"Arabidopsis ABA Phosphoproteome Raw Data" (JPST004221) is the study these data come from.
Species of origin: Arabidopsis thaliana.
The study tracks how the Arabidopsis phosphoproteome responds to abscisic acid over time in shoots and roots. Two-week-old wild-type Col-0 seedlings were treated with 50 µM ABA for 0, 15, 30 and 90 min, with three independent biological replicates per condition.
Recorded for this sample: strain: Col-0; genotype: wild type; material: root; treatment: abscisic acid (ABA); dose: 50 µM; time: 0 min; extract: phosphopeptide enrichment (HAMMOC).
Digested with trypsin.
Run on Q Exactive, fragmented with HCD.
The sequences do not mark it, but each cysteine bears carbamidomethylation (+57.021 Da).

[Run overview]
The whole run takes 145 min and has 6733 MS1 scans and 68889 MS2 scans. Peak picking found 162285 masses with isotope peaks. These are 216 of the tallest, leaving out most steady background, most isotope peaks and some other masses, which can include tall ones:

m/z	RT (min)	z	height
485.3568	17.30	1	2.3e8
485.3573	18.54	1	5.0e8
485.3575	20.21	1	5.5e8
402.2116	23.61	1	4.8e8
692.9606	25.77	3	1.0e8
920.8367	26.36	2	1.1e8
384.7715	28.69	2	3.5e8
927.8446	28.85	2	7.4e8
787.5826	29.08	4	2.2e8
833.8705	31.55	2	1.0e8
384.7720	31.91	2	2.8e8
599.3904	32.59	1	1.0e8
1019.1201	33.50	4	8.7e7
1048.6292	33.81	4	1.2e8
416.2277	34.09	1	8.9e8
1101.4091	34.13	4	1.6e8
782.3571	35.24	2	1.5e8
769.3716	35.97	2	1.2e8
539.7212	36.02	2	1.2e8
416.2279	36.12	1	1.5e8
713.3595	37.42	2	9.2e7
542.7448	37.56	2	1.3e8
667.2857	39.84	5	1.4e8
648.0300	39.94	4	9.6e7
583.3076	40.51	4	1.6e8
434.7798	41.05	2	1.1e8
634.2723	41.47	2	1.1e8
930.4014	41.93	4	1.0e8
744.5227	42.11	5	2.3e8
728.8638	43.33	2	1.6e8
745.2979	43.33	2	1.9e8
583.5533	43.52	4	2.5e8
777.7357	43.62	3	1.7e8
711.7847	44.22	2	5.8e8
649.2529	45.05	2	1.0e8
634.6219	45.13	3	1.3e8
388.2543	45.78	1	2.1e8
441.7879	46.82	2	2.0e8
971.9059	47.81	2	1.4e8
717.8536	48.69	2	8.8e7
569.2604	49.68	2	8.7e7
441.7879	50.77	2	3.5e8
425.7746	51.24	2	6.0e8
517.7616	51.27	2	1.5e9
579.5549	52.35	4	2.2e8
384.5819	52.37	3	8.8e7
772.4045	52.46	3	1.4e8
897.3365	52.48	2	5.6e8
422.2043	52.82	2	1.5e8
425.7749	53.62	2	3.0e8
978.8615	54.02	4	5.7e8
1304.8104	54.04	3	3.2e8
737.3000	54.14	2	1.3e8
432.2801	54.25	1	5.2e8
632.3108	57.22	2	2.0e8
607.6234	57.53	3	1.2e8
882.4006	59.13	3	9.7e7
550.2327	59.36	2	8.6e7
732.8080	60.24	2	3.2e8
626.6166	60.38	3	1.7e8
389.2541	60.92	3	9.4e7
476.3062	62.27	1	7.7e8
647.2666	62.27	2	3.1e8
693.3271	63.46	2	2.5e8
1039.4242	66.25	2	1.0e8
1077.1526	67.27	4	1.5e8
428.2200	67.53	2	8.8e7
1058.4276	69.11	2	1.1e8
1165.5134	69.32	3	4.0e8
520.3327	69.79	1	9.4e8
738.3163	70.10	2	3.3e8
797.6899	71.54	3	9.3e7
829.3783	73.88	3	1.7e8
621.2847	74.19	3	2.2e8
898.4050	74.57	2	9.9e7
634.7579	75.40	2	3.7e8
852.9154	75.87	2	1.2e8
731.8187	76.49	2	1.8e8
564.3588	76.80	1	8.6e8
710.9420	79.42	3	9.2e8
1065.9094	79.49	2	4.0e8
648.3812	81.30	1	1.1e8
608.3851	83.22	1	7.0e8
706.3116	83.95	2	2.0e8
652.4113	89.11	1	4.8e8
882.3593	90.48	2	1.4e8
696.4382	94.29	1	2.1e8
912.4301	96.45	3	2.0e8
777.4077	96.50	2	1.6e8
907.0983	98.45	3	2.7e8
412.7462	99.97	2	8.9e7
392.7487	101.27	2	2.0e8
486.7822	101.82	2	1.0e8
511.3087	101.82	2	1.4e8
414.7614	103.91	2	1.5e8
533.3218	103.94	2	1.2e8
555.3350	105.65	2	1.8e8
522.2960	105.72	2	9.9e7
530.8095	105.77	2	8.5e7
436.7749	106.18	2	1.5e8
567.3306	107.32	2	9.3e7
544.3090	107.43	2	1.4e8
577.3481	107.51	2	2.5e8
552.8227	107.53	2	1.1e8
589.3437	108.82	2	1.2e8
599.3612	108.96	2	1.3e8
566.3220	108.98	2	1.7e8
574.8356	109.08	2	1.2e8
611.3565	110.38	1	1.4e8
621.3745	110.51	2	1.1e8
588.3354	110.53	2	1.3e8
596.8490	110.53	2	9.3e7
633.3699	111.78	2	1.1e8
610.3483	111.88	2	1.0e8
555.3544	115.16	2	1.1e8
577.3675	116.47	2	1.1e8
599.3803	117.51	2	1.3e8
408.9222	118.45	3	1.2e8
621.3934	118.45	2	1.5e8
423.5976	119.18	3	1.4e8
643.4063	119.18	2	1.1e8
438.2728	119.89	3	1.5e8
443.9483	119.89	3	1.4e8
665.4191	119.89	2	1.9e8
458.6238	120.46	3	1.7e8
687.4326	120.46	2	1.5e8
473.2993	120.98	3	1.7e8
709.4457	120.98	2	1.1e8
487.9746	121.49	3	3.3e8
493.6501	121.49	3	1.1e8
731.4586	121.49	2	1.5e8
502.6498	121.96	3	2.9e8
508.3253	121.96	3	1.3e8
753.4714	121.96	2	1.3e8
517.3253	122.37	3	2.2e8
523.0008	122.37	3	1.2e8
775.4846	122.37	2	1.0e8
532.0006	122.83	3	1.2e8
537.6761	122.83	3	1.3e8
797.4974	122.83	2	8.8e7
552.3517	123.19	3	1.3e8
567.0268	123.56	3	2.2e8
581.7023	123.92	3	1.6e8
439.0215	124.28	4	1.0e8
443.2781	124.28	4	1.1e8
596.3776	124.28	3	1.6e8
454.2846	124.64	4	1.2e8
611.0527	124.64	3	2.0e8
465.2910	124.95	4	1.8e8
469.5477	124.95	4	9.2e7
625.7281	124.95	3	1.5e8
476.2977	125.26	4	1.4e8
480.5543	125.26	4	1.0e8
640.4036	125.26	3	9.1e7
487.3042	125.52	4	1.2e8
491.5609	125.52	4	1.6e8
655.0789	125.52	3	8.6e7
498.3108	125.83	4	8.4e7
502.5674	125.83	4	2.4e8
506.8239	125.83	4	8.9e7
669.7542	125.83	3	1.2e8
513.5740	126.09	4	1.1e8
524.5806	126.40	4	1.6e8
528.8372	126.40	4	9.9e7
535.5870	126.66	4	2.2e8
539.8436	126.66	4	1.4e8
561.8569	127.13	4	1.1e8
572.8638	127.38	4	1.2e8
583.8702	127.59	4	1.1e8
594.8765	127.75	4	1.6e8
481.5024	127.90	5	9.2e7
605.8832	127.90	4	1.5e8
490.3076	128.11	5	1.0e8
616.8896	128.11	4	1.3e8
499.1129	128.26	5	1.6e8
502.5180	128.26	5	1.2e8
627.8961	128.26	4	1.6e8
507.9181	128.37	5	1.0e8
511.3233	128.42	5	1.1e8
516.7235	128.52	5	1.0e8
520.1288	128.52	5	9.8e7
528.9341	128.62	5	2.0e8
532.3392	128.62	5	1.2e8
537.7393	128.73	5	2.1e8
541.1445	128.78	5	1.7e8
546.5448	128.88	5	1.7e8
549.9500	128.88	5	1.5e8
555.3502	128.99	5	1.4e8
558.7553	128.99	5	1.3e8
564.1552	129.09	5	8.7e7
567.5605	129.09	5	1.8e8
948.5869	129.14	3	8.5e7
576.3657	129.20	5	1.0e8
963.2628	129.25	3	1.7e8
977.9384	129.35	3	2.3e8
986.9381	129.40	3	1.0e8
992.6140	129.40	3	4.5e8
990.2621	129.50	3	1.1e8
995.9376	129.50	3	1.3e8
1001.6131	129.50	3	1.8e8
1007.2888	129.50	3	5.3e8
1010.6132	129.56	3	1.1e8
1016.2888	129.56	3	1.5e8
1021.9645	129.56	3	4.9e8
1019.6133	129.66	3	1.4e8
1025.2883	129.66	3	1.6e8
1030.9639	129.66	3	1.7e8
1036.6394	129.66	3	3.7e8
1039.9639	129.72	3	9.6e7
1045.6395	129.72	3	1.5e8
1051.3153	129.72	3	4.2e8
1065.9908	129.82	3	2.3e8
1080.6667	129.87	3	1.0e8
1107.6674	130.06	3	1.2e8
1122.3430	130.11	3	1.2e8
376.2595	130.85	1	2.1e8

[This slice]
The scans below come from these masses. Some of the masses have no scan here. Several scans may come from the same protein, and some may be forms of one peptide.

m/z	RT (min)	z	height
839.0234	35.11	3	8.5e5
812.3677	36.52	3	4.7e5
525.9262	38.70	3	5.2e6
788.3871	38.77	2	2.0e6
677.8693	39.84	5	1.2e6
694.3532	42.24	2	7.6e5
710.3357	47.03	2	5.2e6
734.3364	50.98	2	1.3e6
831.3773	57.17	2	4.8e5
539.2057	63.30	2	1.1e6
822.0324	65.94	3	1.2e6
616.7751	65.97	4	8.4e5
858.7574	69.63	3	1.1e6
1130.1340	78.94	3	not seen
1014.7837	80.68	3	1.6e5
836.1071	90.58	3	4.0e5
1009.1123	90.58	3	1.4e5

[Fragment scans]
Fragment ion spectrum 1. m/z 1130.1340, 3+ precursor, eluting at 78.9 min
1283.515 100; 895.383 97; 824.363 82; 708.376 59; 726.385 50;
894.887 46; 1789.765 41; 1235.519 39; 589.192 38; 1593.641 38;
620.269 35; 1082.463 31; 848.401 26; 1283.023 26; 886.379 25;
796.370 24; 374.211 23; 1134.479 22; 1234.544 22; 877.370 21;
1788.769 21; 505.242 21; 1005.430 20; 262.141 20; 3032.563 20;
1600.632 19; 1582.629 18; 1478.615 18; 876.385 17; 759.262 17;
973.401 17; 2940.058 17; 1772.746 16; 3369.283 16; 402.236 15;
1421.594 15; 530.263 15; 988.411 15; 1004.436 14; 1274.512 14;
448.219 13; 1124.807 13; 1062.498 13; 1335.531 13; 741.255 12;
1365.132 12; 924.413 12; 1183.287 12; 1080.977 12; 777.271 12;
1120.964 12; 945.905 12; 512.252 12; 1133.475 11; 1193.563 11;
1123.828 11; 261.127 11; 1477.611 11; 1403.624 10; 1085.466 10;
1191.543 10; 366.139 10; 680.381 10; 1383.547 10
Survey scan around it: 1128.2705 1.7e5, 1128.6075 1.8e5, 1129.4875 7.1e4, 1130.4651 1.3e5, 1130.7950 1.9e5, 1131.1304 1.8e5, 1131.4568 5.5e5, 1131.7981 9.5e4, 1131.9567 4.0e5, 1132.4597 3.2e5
Matched peaks: 262.141: y2, 448.219: y3, 505.242: y4, 876.385: y7, 1004.436: y8, 1133.475: y9, 1234.544: y10, 1477.611: y12, 1788.769: y15, 894.887: y15^2, 1283.023: y22^2, 374.211: b3, 824.363: b7, 1600.632: b14, 886.379: y15-NH3^2, 1274.512: y22-NH3^2, 530.263: b5-H3PO4, 726.385: b7-H3PO4, 1582.629: b14-H2O, 796.370: a7, 589.192: PDNM[+15.9949]D internal, 895.383: y15^2 13C, 1478.615: y12 13C, 1789.765: y15 13C
What it could be:
  LLM[+15.9949]SS[+79.9663]PVPDNM[+15.9949]DSTPVDNETEQEQNGWDK, 70%
  LLM[+15.9949]S[+79.9663]SPVPDNM[+15.9949]DSTPVDNETEQEQNGWDK, 20%
The site of the modification is ambiguous.
Protein: Heat stress transcription factor A-1d (HSFA1D, Q9LQM7)

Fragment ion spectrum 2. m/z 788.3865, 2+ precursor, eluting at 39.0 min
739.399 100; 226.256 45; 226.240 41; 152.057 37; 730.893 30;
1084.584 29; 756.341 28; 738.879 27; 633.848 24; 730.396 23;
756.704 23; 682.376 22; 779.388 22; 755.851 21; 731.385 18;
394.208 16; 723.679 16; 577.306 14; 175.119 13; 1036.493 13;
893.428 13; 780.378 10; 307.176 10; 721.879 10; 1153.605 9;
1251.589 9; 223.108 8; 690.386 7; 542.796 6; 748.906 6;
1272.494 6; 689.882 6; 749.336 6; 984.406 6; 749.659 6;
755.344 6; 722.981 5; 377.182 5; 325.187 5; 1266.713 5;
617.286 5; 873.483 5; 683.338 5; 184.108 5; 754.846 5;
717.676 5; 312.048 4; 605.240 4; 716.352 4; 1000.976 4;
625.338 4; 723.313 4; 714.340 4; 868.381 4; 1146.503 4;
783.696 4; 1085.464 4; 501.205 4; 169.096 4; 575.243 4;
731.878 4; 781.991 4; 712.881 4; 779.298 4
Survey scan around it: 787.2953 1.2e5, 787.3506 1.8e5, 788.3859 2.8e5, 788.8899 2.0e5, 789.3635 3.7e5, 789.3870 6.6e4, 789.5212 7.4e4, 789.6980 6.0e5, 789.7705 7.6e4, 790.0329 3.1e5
Matched peaks: 175.119: y1, 873.483: y8, 1084.584: y10, 542.796: y10^2, 1251.589: y11, 325.187: b3, 1153.605: y11-H3PO4, 577.306: y11-H3PO4^2, 617.286: y11-H2O^2, 633.848: y12-H3PO4^2, 682.376: y13-H3PO4^2, 307.176: b3-H2O, 394.208: b4-H3PO4, 184.108: a2, 739.399: prec-H3PO4^2
What it could be:
  NPLS[+79.9663]PNSGQANLKR, 90%
Protein: Uncharacterized protein (AXX17_At3g44550, A0A178V8C7)

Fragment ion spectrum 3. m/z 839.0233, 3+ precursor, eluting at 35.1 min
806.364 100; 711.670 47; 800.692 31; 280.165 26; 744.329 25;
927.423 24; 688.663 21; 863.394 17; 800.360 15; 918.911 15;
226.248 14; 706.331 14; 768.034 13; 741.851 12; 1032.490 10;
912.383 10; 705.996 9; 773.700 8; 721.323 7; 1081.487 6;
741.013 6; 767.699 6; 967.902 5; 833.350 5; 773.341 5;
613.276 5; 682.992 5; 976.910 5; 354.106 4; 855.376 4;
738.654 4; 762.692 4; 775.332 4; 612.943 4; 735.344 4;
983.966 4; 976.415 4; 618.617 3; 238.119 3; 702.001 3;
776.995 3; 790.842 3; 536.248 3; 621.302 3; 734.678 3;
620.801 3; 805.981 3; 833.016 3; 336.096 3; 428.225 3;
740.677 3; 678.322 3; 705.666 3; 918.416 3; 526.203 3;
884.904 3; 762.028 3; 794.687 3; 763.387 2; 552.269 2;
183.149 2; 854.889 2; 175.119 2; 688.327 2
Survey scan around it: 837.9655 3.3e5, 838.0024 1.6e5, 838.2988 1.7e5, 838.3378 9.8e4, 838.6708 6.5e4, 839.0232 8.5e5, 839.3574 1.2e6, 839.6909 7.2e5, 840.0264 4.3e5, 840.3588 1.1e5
Matched peaks: 175.119: y1, 526.203: y4, 790.842: y14^2, 912.383: y16^2, 976.415: y17^2, 1081.487: y19^2, 721.323: y19^3, 776.995: y20^3, 354.106: b3, 428.225: y4-H3PO4, 552.269: y10-H3PO4^2, 620.801: y11-H3PO4^2, 741.851: y14-H3PO4^2, 863.394: y16-H3PO4^2, 927.423: y17-H3PO4^2, 967.902: y17-NH3^2, 983.966: y18-H3PO4^2, 1032.490: y19-H3PO4^2, 336.096: b3-H2O, 806.364: prec-H3PO4^3, 833.016: prec-H2O^3, 833.350: prec-NH3^3, 621.302: y11-H3PO4^2 13C, 976.910: y17^2 13C
What it could be:
  VSS[+79.9663]PLQNEGANHNNYGARPSS[+79.9663]R, 40%
  VSS[+79.9663]PLQNEGANHNNYGARPS[+79.9663]SR, 35%
  VS[+79.9663]SPLQNEGANHNNYGARPSS[+79.9663]R, 10%
  VS[+79.9663]SPLQNEGANHNNYGARPS[+79.9663]SR, 10%
The site of the modification is ambiguous.
Protein: Uncharacterized protein (AXX17_At3g44550, A0A178V8C7)

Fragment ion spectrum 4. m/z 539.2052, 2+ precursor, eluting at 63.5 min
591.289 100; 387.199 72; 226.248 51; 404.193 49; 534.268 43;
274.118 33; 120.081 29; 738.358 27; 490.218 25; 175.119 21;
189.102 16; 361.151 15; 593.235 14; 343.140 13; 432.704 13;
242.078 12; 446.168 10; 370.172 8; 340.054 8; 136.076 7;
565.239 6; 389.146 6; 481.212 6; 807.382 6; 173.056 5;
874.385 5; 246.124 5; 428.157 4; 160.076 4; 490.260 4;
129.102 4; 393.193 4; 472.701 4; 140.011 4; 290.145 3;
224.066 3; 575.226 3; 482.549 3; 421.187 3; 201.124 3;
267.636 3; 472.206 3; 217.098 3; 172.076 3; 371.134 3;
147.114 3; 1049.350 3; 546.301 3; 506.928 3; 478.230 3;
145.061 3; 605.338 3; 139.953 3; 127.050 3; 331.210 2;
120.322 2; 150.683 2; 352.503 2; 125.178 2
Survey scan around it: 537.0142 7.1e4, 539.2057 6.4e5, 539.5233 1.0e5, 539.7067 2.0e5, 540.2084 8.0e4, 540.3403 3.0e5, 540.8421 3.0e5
Matched peaks: 175.119: y1, 290.145: y2, 387.199: y3, 534.268: y4, 267.636: y4^2, 591.289: y5, 738.358: y6, 173.056: b2, 340.054: b3, 370.172: y3-NH3, 807.382: y7-H3PO4, 404.193: y7-H3PO4^2, 432.704: y8-H3PO4^2, 242.078: b3-H3PO4, 389.146: b4-H3PO4, 446.168: b5-H3PO4, 593.235: b6-H3PO4, 145.061: a2, 490.218: prec-H3PO4^2, 120.081: F immonium
What it could be:
  DGS[+79.9663]FGFPDR, 99%
Protein: Uncharacterized protein (AXX17_At3g44550, A0A178V8C7)

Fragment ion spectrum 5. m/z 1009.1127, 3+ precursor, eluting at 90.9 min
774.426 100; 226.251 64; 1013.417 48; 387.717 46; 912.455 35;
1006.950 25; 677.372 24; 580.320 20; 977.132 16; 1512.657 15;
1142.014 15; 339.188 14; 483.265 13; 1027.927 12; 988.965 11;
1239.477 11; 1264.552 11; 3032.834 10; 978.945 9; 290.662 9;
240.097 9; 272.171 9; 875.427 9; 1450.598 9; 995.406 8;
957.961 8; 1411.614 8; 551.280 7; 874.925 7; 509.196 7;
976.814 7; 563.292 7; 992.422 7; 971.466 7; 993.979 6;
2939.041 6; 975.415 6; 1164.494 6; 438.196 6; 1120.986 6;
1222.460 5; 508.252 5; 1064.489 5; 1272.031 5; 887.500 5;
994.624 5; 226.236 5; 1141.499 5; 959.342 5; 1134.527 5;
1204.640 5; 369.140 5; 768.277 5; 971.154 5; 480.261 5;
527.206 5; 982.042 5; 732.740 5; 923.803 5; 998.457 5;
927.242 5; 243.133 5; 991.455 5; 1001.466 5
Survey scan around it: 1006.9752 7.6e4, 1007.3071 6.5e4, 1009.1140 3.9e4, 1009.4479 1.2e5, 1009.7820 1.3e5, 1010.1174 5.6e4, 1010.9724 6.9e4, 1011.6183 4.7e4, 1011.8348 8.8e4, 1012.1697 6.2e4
Matched peaks: 483.265: y4, 580.320: y5, 290.662: y5^2, 677.372: y6, 339.188: y6^2, 774.426: y7, 387.717: y7^2, 887.500: y8, 874.925: y15^2, 1006.950: y17^2, 240.097: b2, 369.140: b3, 527.206: b5, 1013.417: b10, 563.292: y5-NH3, 957.961: y17-H3PO4^2, 509.196: b5-H2O, 768.277: b8-H2O, 995.406: b10-H2O, 875.427: y15^2 13C
What it could be:
  [-17.0265]-QQEGTDGSNLPS[+79.9663]PQFNNNM[+15.9949]LPPPPPNR, 90%
Protein: Uncharacterized protein (AXX17_At3g44550, A0A178V8C7)

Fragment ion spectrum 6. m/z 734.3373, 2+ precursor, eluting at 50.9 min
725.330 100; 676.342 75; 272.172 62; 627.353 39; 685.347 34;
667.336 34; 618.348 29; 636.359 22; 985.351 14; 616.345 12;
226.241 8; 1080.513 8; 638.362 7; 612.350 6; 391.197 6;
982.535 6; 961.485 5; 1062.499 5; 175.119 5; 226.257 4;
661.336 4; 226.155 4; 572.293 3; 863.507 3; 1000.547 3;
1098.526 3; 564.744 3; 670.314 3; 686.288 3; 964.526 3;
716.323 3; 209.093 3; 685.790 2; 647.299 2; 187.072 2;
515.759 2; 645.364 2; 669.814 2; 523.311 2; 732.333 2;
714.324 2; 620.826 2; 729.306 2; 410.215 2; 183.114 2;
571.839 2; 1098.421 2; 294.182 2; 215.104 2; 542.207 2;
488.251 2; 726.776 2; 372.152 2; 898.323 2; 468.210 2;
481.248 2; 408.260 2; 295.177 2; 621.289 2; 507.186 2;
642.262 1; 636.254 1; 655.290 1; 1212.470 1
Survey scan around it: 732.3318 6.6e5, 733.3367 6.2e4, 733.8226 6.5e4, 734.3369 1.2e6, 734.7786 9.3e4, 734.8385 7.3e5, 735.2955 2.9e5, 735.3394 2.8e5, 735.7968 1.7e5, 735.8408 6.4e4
Matched peaks: 175.119: y1, 272.172: y2, 961.485: y8, 481.248: y8^2, 564.744: y9^2, 621.289: y10^2, 669.814: y11^2, 507.186: b4, 732.333: b6, 638.362: y6-H3PO4, 863.507: y8-H3PO4, 515.759: y9-H3PO4^2, 620.826: y11-H3PO4^2, 209.093: b2-H2O, 714.324: b6-H2O, 1098.526: b10-H3PO4, 685.347: prec-H3PO4^2, 725.330: prec-H2O^2, 226.155: PK internal, 670.314: y11^2 13C
What it could be:
  EPIS[+79.9663]PKPLSS[+79.9663]PR, 95%
Protein: HVA22-like protein h (HVA22H, Q8LEM6)

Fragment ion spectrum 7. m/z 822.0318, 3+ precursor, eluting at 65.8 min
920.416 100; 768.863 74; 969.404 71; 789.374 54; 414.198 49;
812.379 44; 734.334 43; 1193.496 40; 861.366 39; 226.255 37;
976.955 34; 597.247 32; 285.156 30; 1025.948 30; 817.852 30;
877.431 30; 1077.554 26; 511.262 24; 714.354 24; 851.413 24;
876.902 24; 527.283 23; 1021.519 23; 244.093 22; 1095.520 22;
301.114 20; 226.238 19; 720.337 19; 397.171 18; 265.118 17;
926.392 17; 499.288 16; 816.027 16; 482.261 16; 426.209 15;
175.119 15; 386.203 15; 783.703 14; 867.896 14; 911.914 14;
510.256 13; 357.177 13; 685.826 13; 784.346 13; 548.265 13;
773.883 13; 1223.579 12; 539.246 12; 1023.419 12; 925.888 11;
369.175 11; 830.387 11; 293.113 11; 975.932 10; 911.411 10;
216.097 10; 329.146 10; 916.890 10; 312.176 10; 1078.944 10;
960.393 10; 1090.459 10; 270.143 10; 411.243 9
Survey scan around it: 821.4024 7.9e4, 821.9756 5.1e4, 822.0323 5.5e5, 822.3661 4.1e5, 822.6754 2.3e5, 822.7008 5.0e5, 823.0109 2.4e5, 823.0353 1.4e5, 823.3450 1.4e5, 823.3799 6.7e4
Matched peaks: 175.119: y1, 411.243: y3, 714.354: y6, 851.413: y7, 426.209: y7^2, 1021.519: y9, 511.262: y9^2, 1223.579: y11, 685.826: y12^2, 817.852: y14^2, 861.366: y15^2, 925.888: y16^2, 969.404: y17^2, 1025.948: y18^2, 1090.459: y19^2, 285.156: b3, 414.198: b4, 527.283: b5, 830.387: b8, 720.337: y13-H3PO4^2, 768.863: y14-H3PO4^2, 876.902: y16-H3PO4^2, 916.890: y16-H2O^2, 920.416: y17-H3PO4^2, 960.393: y17-H2O^2, 976.955: y18-H3PO4^2, 397.171: b4-NH3, 510.256: b5-NH3, 812.379: b8-H2O, 386.203: a4, 499.288: a5, 789.374: prec-H3PO4^3, 816.027: prec-H2O^3, 216.097: NE-CO internal, 244.093: NE internal, 301.114: GNE internal, 357.177: NEL internal, 926.392: y16^2 13C
What it could be:
  LGNELSESPS[+79.9663]FSDGLHSSEHVR, 98%
Protein: Uncharacterized protein (AXX17_At3g44550, A0A178V8C7)

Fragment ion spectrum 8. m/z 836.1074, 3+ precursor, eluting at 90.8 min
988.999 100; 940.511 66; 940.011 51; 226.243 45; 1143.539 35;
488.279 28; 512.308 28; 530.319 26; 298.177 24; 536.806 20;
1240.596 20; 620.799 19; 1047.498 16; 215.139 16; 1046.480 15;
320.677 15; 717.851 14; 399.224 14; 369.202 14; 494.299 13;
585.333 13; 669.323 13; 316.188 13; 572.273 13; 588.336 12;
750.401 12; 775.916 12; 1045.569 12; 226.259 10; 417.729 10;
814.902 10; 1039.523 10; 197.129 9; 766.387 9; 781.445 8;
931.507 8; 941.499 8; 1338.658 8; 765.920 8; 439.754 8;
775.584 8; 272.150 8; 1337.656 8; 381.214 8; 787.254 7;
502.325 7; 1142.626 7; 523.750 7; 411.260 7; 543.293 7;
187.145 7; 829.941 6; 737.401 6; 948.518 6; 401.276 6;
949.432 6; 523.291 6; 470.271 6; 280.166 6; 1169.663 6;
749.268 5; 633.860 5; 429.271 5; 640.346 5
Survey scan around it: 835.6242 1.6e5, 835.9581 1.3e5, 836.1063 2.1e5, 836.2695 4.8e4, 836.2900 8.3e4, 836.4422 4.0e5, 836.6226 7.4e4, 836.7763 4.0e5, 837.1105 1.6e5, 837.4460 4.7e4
Matched peaks: 588.336: y6, 949.432: y9, 1046.480: y10, 523.750: y10^2, 1143.539: y11, 572.273: y11^2, 1240.596: y12, 620.799: y12^2, 1337.656: y13, 669.323: y13^2, 717.851: y14^2, 766.387: y15^2, 814.902: y16^2, 988.999: y20^2, 1039.523: y21^2, 215.139: b2, 316.188: b3, 429.271: b4, 530.319: b5, 781.445: b8, 1169.663: b12, 948.518: y10-H3PO4, 1045.569: y11-H3PO4, 523.291: y11-H3PO4^2, 1142.626: y12-H3PO4, 765.920: y16-H3PO4^2, 940.011: y20-H3PO4^2, 197.129: b2-H2O, 298.177: b3-H2O, 411.260: b4-H2O, 512.308: b5-H2O, 187.145: a2, 401.276: a4, 502.325: a5, 543.293: PPGPPP internal, 940.511: y20-H3PO4^2 13C, 1338.658: y13 13C
What it could be:
  LTTLTPPGPPPPPPPPPPS[+79.9663]PTTAAK, 98%
Protein: HVA22-like protein h (HVA22H, Q8LEM6)

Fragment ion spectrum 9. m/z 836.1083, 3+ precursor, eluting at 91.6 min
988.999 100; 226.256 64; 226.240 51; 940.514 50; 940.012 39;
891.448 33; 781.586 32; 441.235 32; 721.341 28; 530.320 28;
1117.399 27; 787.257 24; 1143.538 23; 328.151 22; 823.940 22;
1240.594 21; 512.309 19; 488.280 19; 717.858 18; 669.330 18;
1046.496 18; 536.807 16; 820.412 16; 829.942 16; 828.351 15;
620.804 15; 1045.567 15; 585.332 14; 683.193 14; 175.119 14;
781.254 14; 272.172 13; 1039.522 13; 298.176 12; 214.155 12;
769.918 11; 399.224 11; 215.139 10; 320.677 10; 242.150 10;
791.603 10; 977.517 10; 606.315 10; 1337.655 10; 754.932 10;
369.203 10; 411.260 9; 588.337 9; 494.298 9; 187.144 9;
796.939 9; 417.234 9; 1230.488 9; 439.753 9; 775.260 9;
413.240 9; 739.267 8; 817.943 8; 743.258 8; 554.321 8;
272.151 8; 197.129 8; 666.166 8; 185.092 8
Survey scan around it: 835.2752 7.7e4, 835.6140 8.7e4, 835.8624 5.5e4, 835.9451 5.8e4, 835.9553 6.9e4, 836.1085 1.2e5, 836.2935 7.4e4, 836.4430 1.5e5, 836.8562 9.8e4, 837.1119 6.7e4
The same precursor as scan 8. Shared peaks include that scan's y11, y12, y12^2, y13, y13^2, y14^2, y20^2 and y21^2.
Matched peaks: 588.337: y6, 1046.496: y10, 1143.538: y11, 1240.594: y12, 620.804: y12^2, 1337.655: y13, 669.330: y13^2, 717.858: y14^2, 988.999: y20^2, 1039.522: y21^2, 215.139: b2, 530.320: b5, 1045.567: y11-H3PO4, 940.012: y20-H3PO4^2, 197.129: b2-H2O, 298.176: b3-H2O, 411.260: b4-H2O, 512.309: b5-H2O, 187.144: a2, 413.240: TLTP internal, 417.234: TTLT internal, 940.514: y20-H3PO4^2 13C
What it could be:
  LTTLTPPGPPPPPPPPPPS[+79.9663]PTTAAK, 90%
Protein: HVA22-like protein h (HVA22H, Q8LEM6)

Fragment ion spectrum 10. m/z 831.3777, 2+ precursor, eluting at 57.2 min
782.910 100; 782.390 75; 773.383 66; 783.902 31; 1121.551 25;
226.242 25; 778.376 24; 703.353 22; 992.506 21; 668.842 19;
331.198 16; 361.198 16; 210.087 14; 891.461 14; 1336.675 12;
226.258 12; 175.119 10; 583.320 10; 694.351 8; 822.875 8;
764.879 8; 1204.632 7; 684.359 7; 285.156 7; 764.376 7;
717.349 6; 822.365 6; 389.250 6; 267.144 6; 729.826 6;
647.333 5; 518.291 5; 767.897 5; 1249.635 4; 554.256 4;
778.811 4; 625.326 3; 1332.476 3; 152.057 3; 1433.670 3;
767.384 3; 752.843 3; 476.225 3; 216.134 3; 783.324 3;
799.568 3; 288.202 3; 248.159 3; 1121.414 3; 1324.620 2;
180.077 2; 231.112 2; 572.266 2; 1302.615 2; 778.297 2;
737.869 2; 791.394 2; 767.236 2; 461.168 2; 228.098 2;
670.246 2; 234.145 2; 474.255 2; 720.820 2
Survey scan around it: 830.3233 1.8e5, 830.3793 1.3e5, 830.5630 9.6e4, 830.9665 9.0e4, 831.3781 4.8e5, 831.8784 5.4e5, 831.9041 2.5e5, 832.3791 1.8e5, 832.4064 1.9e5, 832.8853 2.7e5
Matched peaks: 175.119: y1, 288.202: y2, 389.250: y3, 518.291: y4, 647.333: y5, 778.376: y6, 891.461: y7, 992.506: y8, 1121.551: y9, 1249.635: y10, 625.326: y10^2, 1336.675: y11, 668.842: y11^2, 670.246: b6, 703.353: y12-H3PO4^2, 228.098: b3-H3PO4, 572.266: b6-H3PO4, 782.390: prec-H3PO4^2, 822.365: prec-H2O^2
What it could be:
  ASS[+79.9663]SKETIMEETLR, 95%
Protein: HVA22-like protein h (HVA22H, Q8LEM6)

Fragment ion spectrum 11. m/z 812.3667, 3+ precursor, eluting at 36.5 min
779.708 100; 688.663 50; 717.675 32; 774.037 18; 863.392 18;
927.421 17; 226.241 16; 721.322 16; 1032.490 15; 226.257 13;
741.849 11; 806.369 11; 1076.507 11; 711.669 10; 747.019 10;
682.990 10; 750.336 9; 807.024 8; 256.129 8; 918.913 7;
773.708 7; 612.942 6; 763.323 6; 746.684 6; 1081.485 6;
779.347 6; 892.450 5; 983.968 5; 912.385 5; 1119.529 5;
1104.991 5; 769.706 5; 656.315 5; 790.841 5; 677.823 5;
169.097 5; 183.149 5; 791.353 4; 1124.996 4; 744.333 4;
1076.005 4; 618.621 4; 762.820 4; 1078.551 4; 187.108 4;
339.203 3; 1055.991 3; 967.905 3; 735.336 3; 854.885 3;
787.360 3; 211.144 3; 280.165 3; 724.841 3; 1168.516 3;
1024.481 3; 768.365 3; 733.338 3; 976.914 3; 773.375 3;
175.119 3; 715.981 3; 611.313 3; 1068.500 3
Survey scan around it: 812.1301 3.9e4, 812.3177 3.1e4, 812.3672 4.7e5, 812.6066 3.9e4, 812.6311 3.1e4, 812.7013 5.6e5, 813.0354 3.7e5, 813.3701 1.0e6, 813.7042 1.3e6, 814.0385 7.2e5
Matched peaks: 175.119: y1, 790.841: y14^2, 912.385: y16^2, 1081.485: y19^2, 721.322: y19^3, 1124.996: y20^2, 750.336: y20^3, 1168.516: y21^2, 779.347: y21^3, 187.108: b2, 735.336: y6-H2O, 677.823: y12-H3PO4^2, 741.849: y14-H3PO4^2, 863.392: y16-H3PO4^2, 927.421: y17-H3PO4^2, 967.905: y17-NH3^2, 983.968: y18-H3PO4^2, 1032.490: y19-H3PO4^2, 1076.005: y20-H3PO4^2, 1119.529: y21-H3PO4^2, 169.097: b2-H2O, 256.129: b3-H2O, 779.708: prec-H3PO4^3, 806.369: prec-H2O^3, 183.149: PL-CO internal, 211.144: PL internal, 339.203: PLQ internal, 1076.507: y20-H3PO4^2 13C
What it could be:
  VSSPLQNEGANHNNYGARPS[+79.9663]SR, 45%
  VSSPLQNEGANHNNYGARPSS[+79.9663]R, 45%
The site of the modification is ambiguous.
Protein: Uncharacterized protein (AXX17_At3g44550, A0A178V8C7)

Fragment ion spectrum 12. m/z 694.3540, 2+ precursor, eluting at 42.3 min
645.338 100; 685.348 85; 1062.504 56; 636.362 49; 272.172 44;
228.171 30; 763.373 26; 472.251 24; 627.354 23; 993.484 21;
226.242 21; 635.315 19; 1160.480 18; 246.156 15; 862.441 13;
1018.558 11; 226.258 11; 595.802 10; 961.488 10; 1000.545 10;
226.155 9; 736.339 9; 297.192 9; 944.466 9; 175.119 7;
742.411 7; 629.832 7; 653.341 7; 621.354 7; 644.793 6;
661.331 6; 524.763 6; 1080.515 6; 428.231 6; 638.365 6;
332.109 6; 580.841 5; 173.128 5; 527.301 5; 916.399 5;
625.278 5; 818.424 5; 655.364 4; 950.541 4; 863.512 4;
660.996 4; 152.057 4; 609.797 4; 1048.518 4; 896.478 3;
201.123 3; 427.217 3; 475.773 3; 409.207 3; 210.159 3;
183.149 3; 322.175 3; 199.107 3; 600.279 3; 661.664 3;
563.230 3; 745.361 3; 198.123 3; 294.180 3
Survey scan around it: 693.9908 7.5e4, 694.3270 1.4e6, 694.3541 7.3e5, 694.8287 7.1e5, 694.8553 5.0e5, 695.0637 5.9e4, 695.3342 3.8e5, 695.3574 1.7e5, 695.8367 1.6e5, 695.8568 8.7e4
Relative to scan 6, the neutral mass is about 79.97 Da lighter. Shared peaks include scan 6's y1, y2 and y8. Moved by the same mass, divided by the ion's charge: that scan's b4 to 427.217, y9^2 to 524.763, y11^2 to 629.832.
Matched peaks: 175.119: y1, 272.172: y2, 736.339: y6, 961.488: y8, 1048.518: y9, 524.763: y9^2, 629.832: y11^2, 427.217: b4, 638.365: y6-H3PO4, 863.512: y8-H3PO4, 944.466: y8-NH3, 950.541: y9-H3PO4, 475.773: y9-H3PO4^2, 580.841: y11-H3PO4^2, 322.175: b3-H2O, 409.207: b4-H2O, 1018.558: b10-H3PO4, 199.107: a2, 685.348: prec-H2O^2
What it could be:
  EPISPKPLSS[+79.9663]PR, 90%
  EPISPKPLS[+79.9663]SPR, 5%
The site of the modification is ambiguous.
Protein: HVA22-like protein h (HVA22H, Q8LEM6)

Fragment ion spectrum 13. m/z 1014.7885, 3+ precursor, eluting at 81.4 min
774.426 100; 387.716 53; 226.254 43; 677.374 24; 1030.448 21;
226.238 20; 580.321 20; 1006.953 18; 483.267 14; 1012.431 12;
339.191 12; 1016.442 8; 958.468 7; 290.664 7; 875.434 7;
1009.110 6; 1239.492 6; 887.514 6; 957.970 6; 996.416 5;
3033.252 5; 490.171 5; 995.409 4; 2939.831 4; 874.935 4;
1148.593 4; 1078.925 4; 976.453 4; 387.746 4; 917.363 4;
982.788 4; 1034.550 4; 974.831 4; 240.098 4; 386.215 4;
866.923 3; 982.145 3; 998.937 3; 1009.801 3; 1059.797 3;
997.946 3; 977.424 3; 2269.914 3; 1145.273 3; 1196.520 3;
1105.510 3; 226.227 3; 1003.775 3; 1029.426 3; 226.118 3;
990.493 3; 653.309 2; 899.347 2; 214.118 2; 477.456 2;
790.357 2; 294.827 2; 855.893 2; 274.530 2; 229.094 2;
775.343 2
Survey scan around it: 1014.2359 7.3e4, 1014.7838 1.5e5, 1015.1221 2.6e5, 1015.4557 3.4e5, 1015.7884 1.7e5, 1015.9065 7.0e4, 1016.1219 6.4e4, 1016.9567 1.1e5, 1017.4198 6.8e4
Against scan 5, the neutral mass is about 17.03 Da heavier. The peaks in common include scan 5's y5^2, y6, y6^2, y7, y7^2, y8, y15^2 and y17^2. Moved by the same mass: scan 5's b10 to 1030.448.
Matched peaks: 386.215: y3, 483.267: y4, 580.321: y5, 290.664: y5^2, 677.374: y6, 339.191: y6^2, 774.426: y7, 387.716: y7^2, 887.514: y8, 1034.550: y9, 1148.593: y10, 874.935: y15^2, 1006.953: y17^2, 917.363: b9, 1030.448: b10, 957.970: y17-H3PO4^2, 997.946: y17-H2O^2, 240.098: b2-NH3, 899.347: b9-H2O, 1012.431: b10-H2O, 1196.520: b12-H3PO4, 1009.110: prec-NH3^3, 226.118: PQ internal, 229.094: NN internal, 490.171: PS[+79.9663]PQ internal, 875.434: y15^2 13C, 958.468: y17-H3PO4^2 13C
What it could be:
  QQEGTDGSNLPS[+79.9663]PQFNNNM[+15.9949]LPPPPPNR, 90%
Protein: Uncharacterized protein (AXX17_At3g44550, A0A178V8C7)

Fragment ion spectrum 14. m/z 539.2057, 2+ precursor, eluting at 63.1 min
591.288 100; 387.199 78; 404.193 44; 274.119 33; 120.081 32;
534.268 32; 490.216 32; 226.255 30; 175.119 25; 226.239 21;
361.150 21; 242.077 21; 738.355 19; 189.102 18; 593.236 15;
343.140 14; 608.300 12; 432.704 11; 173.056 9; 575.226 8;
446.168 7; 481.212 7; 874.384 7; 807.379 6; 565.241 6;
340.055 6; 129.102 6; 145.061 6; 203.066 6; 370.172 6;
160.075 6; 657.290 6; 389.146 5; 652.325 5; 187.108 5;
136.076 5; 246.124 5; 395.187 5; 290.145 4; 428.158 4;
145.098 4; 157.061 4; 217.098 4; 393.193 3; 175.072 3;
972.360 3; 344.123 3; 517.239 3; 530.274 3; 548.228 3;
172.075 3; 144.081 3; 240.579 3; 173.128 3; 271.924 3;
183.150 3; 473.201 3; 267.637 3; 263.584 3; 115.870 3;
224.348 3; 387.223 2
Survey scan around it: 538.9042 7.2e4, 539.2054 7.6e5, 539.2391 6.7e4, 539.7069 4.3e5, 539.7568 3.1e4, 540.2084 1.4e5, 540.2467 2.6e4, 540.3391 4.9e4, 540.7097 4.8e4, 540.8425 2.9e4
The same precursor as scan 4 and at about the same time. The peaks in common include scan 4's b3, y1, y2, y3, y4, y4^2, y5 and y6.
Matched peaks: 175.119: y1, 290.145: y2, 387.199: y3, 534.268: y4, 267.637: y4^2, 591.288: y5, 738.355: y6, 173.056: b2, 340.055: b3, 370.172: y3-NH3, 517.239: y4-NH3, 807.379: y7-H3PO4, 404.193: y7-H3PO4^2, 432.704: y8-H3PO4^2, 242.077: b3-H3PO4, 389.146: b4-H3PO4, 446.168: b5-H3PO4, 593.236: b6-H3PO4, 145.061: a2, 490.216: prec-H3PO4^2, 120.081: F immonium
What it could be:
  DGS[+79.9663]FGFPDR, 99%
Protein: Uncharacterized protein (AXX17_At3g44550, A0A178V8C7)

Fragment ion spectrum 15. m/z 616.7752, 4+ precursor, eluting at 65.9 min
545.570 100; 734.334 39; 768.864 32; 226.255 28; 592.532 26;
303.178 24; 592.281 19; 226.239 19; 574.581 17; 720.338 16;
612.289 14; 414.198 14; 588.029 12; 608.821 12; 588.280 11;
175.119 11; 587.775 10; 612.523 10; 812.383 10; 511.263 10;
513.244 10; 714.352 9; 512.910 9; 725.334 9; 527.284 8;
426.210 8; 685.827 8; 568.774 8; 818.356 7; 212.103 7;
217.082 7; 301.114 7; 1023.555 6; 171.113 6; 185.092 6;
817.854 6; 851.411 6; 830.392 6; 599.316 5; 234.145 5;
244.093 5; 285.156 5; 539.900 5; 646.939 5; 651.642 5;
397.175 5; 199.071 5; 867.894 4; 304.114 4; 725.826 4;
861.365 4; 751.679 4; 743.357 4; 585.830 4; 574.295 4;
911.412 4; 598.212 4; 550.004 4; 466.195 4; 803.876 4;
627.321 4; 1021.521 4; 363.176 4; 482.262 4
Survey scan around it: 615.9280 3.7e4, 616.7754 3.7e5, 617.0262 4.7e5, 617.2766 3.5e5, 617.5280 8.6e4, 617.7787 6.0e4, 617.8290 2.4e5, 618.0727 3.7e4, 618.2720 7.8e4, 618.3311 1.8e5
The same neutral mass as scan 7, at another charge and at about the same time. The peaks in common include that scan's y6, y7, y7^2, y9, y9^2, y12^2, y14^2 and y15^2.
Matched peaks: 175.119: y1, 627.321: y5, 714.352: y6, 851.411: y7, 426.210: y7^2, 1021.521: y9, 511.263: y9^2, 568.774: y10^2, 612.289: y11^2, 685.827: y12^2, 817.854: y14^2, 545.570: y14^3, 861.365: y15^2, 574.581: y15^3, 171.113: b2, 285.156: b3, 414.198: b4, 527.284: b5, 743.357: b7, 830.392: b8, 720.338: y13-H3PO4^2, 768.864: y14-H3PO4^2, 397.175: b4-NH3, 812.383: b8-H2O, 592.281: prec-H3PO4^4, 612.523: prec-NH3^4, 185.092: SP internal, 199.071: SE-H2O internal, 217.082: SE internal, 244.093: NE internal, 301.114: GNE internal, 304.114: SES internal, 592.532: prec-H3PO4^4 13C, 818.356: y14^2 13C
What it could be:
  LGNELSESPS[+79.9663]FSDGLHSSEHVR, 98%
Protein: Uncharacterized protein (AXX17_At3g44550, A0A178V8C7)

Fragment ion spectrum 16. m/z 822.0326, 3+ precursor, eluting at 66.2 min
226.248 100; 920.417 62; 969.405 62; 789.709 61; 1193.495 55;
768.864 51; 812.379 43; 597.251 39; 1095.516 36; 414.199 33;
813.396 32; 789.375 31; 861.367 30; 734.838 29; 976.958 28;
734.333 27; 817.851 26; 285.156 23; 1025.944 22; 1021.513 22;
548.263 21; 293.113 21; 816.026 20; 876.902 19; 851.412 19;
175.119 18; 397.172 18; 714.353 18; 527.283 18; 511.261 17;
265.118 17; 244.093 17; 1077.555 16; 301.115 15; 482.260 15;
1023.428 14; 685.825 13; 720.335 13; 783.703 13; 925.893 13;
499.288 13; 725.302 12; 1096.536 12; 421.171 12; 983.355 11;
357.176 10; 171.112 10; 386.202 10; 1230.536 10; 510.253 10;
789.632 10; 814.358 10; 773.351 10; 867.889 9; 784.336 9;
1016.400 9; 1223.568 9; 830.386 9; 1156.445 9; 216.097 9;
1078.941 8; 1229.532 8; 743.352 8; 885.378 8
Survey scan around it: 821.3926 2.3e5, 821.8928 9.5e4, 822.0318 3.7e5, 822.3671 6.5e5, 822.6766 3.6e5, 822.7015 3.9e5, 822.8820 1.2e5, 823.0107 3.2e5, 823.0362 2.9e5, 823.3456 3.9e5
Same precursor as scan 7 and at about the same time. The peaks in common include that scan's y9^2, y11, y12^2, y14^2, y15^2, y16^2, y17^2 and y18^2.
Matched peaks: 175.119: y1, 714.353: y6, 851.412: y7, 1021.513: y9, 511.261: y9^2, 1223.568: y11, 685.825: y12^2, 817.851: y14^2, 861.367: y15^2, 925.893: y16^2, 969.405: y17^2, 1025.944: y18^2, 784.336: y21^3, 171.112: b2, 285.156: b3, 414.199: b4, 527.283: b5, 743.352: b7, 830.386: b8, 720.335: y13-H3PO4^2, 768.864: y14-H3PO4^2, 876.902: y16-H3PO4^2, 920.417: y17-H3PO4^2, 976.958: y18-H3PO4^2, 397.172: b4-NH3, 510.253: b5-NH3, 812.379: b8-H2O, 386.202: a4, 499.288: a5, 789.375: prec-H3PO4^3, 816.026: prec-H2O^3, 216.097: NE-CO internal, 244.093: NE internal, 301.115: GNE internal, 357.176: NEL internal, 789.709: prec-H3PO4^3 13C
What it could be:
  LGNELSESPS[+79.9663]FSDGLHSSEHVR, 98%
Protein: Uncharacterized protein (AXX17_At3g44550, A0A178V8C7)

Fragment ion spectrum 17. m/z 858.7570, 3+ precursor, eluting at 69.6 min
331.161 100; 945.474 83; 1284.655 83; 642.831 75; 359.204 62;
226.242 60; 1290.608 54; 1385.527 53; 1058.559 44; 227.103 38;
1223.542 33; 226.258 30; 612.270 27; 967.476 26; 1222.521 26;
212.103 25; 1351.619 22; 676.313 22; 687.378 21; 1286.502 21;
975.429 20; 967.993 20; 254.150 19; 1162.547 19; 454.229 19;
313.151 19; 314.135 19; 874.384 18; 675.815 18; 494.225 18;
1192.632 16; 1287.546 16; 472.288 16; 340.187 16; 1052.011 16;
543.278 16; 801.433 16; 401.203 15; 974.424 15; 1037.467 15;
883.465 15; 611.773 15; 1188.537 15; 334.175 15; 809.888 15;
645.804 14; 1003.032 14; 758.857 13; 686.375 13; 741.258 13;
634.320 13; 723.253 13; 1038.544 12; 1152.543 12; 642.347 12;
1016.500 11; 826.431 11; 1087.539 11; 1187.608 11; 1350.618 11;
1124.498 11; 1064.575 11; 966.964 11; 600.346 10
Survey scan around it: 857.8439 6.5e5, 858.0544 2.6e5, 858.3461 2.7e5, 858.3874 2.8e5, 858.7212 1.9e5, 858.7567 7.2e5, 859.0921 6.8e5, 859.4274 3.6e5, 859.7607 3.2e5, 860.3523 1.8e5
Matched peaks: 359.204: y3, 472.288: y4, 600.346: y5, 687.378: y6, 945.474: y9, 1058.559: y10, 1187.608: y11, 1284.655: y12, 642.831: y12^2, 883.465: y16^2, 966.964: y17^2, 1016.500: y18^2, 1087.539: y20^2, 401.203: b4, 543.278: b6, 642.347: b7, 1162.547: b11, 1290.608: b12, 645.804: b12^2, 758.857: b14^2, 634.320: y12-NH3^2, 826.431: y15-NH3^2, 1003.032: y19-H3PO4^2, 1038.544: y20-H3PO4^2, 254.150: b3-H2O, 454.229: b5-H2O, 1064.575: b11-H3PO4, 1192.632: b12-H3PO4, 227.103: PE internal, 340.187: PEL internal
What it could be:
  ASIEAAVS[+79.9663]PQKQPELSGNSQLPSR, 99%
Protein: Uncharacterized protein (AXX17_At3g44550, A0A178V8C7)

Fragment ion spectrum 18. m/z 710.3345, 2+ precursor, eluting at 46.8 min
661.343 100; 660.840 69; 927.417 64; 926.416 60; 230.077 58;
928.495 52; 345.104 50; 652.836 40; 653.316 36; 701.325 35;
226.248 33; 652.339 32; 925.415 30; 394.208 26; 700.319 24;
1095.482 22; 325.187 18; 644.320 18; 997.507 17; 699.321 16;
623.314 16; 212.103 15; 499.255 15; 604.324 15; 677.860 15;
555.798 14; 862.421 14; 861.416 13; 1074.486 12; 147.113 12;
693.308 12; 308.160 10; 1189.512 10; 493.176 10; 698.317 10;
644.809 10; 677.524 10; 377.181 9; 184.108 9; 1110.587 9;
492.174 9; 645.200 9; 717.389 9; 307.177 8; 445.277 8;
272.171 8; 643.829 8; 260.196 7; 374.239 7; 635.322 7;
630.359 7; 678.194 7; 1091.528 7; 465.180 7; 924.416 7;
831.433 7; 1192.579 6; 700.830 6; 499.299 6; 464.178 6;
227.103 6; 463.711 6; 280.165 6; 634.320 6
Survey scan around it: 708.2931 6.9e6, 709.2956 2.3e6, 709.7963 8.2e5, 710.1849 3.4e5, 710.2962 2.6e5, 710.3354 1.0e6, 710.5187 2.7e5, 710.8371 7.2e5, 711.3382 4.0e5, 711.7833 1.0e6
Compared with scan 2, this peptide measures about 156.10 Da lighter. The peaks in common include scan 2's b3. Shifted by that mass: scan 2's y8 to 717.389 (y7 here), y11 to 1095.482 (y10 here).
Matched peaks: 147.113: y1, 260.196: y2, 374.239: y3, 445.277: y4, 630.359: y6, 717.389: y7, 831.433: y8, 1095.482: y10, 653.316: y12^2, 212.103: b2, 325.187: b3, 997.507: y10-H3PO4, 499.255: y10-H3PO4^2, 1110.587: y11-H3PO4, 555.798: y11-H3PO4^2, 604.324: y12-H3PO4^2, 307.177: b3-H2O, 308.160: b3-NH3, 394.208: b4-H3PO4, 184.108: a2, 661.343: prec-H3PO4^2, 701.325: prec-H2O^2
What it could be:
  NPLS[+79.9663]PNSGQANLK, 99%
Protein: Uncharacterized protein (AXX17_At3g44550, A0A178V8C7)

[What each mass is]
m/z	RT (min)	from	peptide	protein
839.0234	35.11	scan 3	VSS[+79.9663]PLQNEGANHNNYGARPSS[+79.9663]R (site uncertain)	Uncharacterized protein (A0A178V8C7)
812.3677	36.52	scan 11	VSSPLQNEGANHNNYGARPS[+79.9663]SR (site uncertain)	Uncharacterized protein (A0A178V8C7)
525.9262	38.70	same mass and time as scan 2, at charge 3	NPLS[+79.9663]PNSGQANLKR	Uncharacterized protein (A0A178V8C7)
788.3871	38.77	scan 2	NPLS[+79.9663]PNSGQANLKR	Uncharacterized protein (A0A178V8C7)
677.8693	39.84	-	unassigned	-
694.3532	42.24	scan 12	EPISPKPLSS[+79.9663]PR (site uncertain)	HVA22H
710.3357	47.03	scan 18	NPLS[+79.9663]PNSGQANLK	Uncharacterized protein (A0A178V8C7)
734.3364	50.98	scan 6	EPIS[+79.9663]PKPLSS[+79.9663]PR	HVA22H
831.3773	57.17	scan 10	ASS[+79.9663]SKETIMEETLR	HVA22H
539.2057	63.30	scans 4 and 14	DGS[+79.9663]FGFPDR	Uncharacterized protein (A0A178V8C7)
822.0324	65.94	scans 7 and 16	LGNELSESPS[+79.9663]FSDGLHSSEHVR	Uncharacterized protein (A0A178V8C7)
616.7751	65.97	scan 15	LGNELSESPS[+79.9663]FSDGLHSSEHVR	Uncharacterized protein (A0A178V8C7)
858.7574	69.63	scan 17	ASIEAAVS[+79.9663]PQKQPELSGNSQLPSR	Uncharacterized protein (A0A178V8C7)
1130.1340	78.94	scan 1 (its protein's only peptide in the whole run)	LLM[+15.9949]SS[+79.9663]PVPDNM[+15.9949]DSTPVDNETEQEQNGWDK (site uncertain)	HSFA1D (rests on one peptide)
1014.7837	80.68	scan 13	QQEGTDGSNLPS[+79.9663]PQFNNNM[+15.9949]LPPPPPNR	Uncharacterized protein (A0A178V8C7)
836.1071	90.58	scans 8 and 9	LTTLTPPGPPPPPPPPPPS[+79.9663]PTTAAK	HVA22H
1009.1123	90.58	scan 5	[-17.0265]-QQEGTDGSNLPS[+79.9663]PQFNNNM[+15.9949]LPPPPPNR	Uncharacterized protein (A0A178V8C7)

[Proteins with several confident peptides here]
- Scans 2, 3, 4, 5, 7, 11, 13, 14, 15, 16, 17 and 18: 7 peptides of Uncharacterized protein (AXX17_At3g44550, A0A178V8C7). These scans cover residues 243-264, 365-386, 688-696, 1316-1339, 1468-1481 and 2058-2084 of its 2221 residues.
- Scans 6, 8, 9, 10 and 12: 3 peptides of HVA22-like protein h (HVA22H, Q8LEM6). These scans cover residues 197-208, 229-253 and 286-299 of its 315 residues.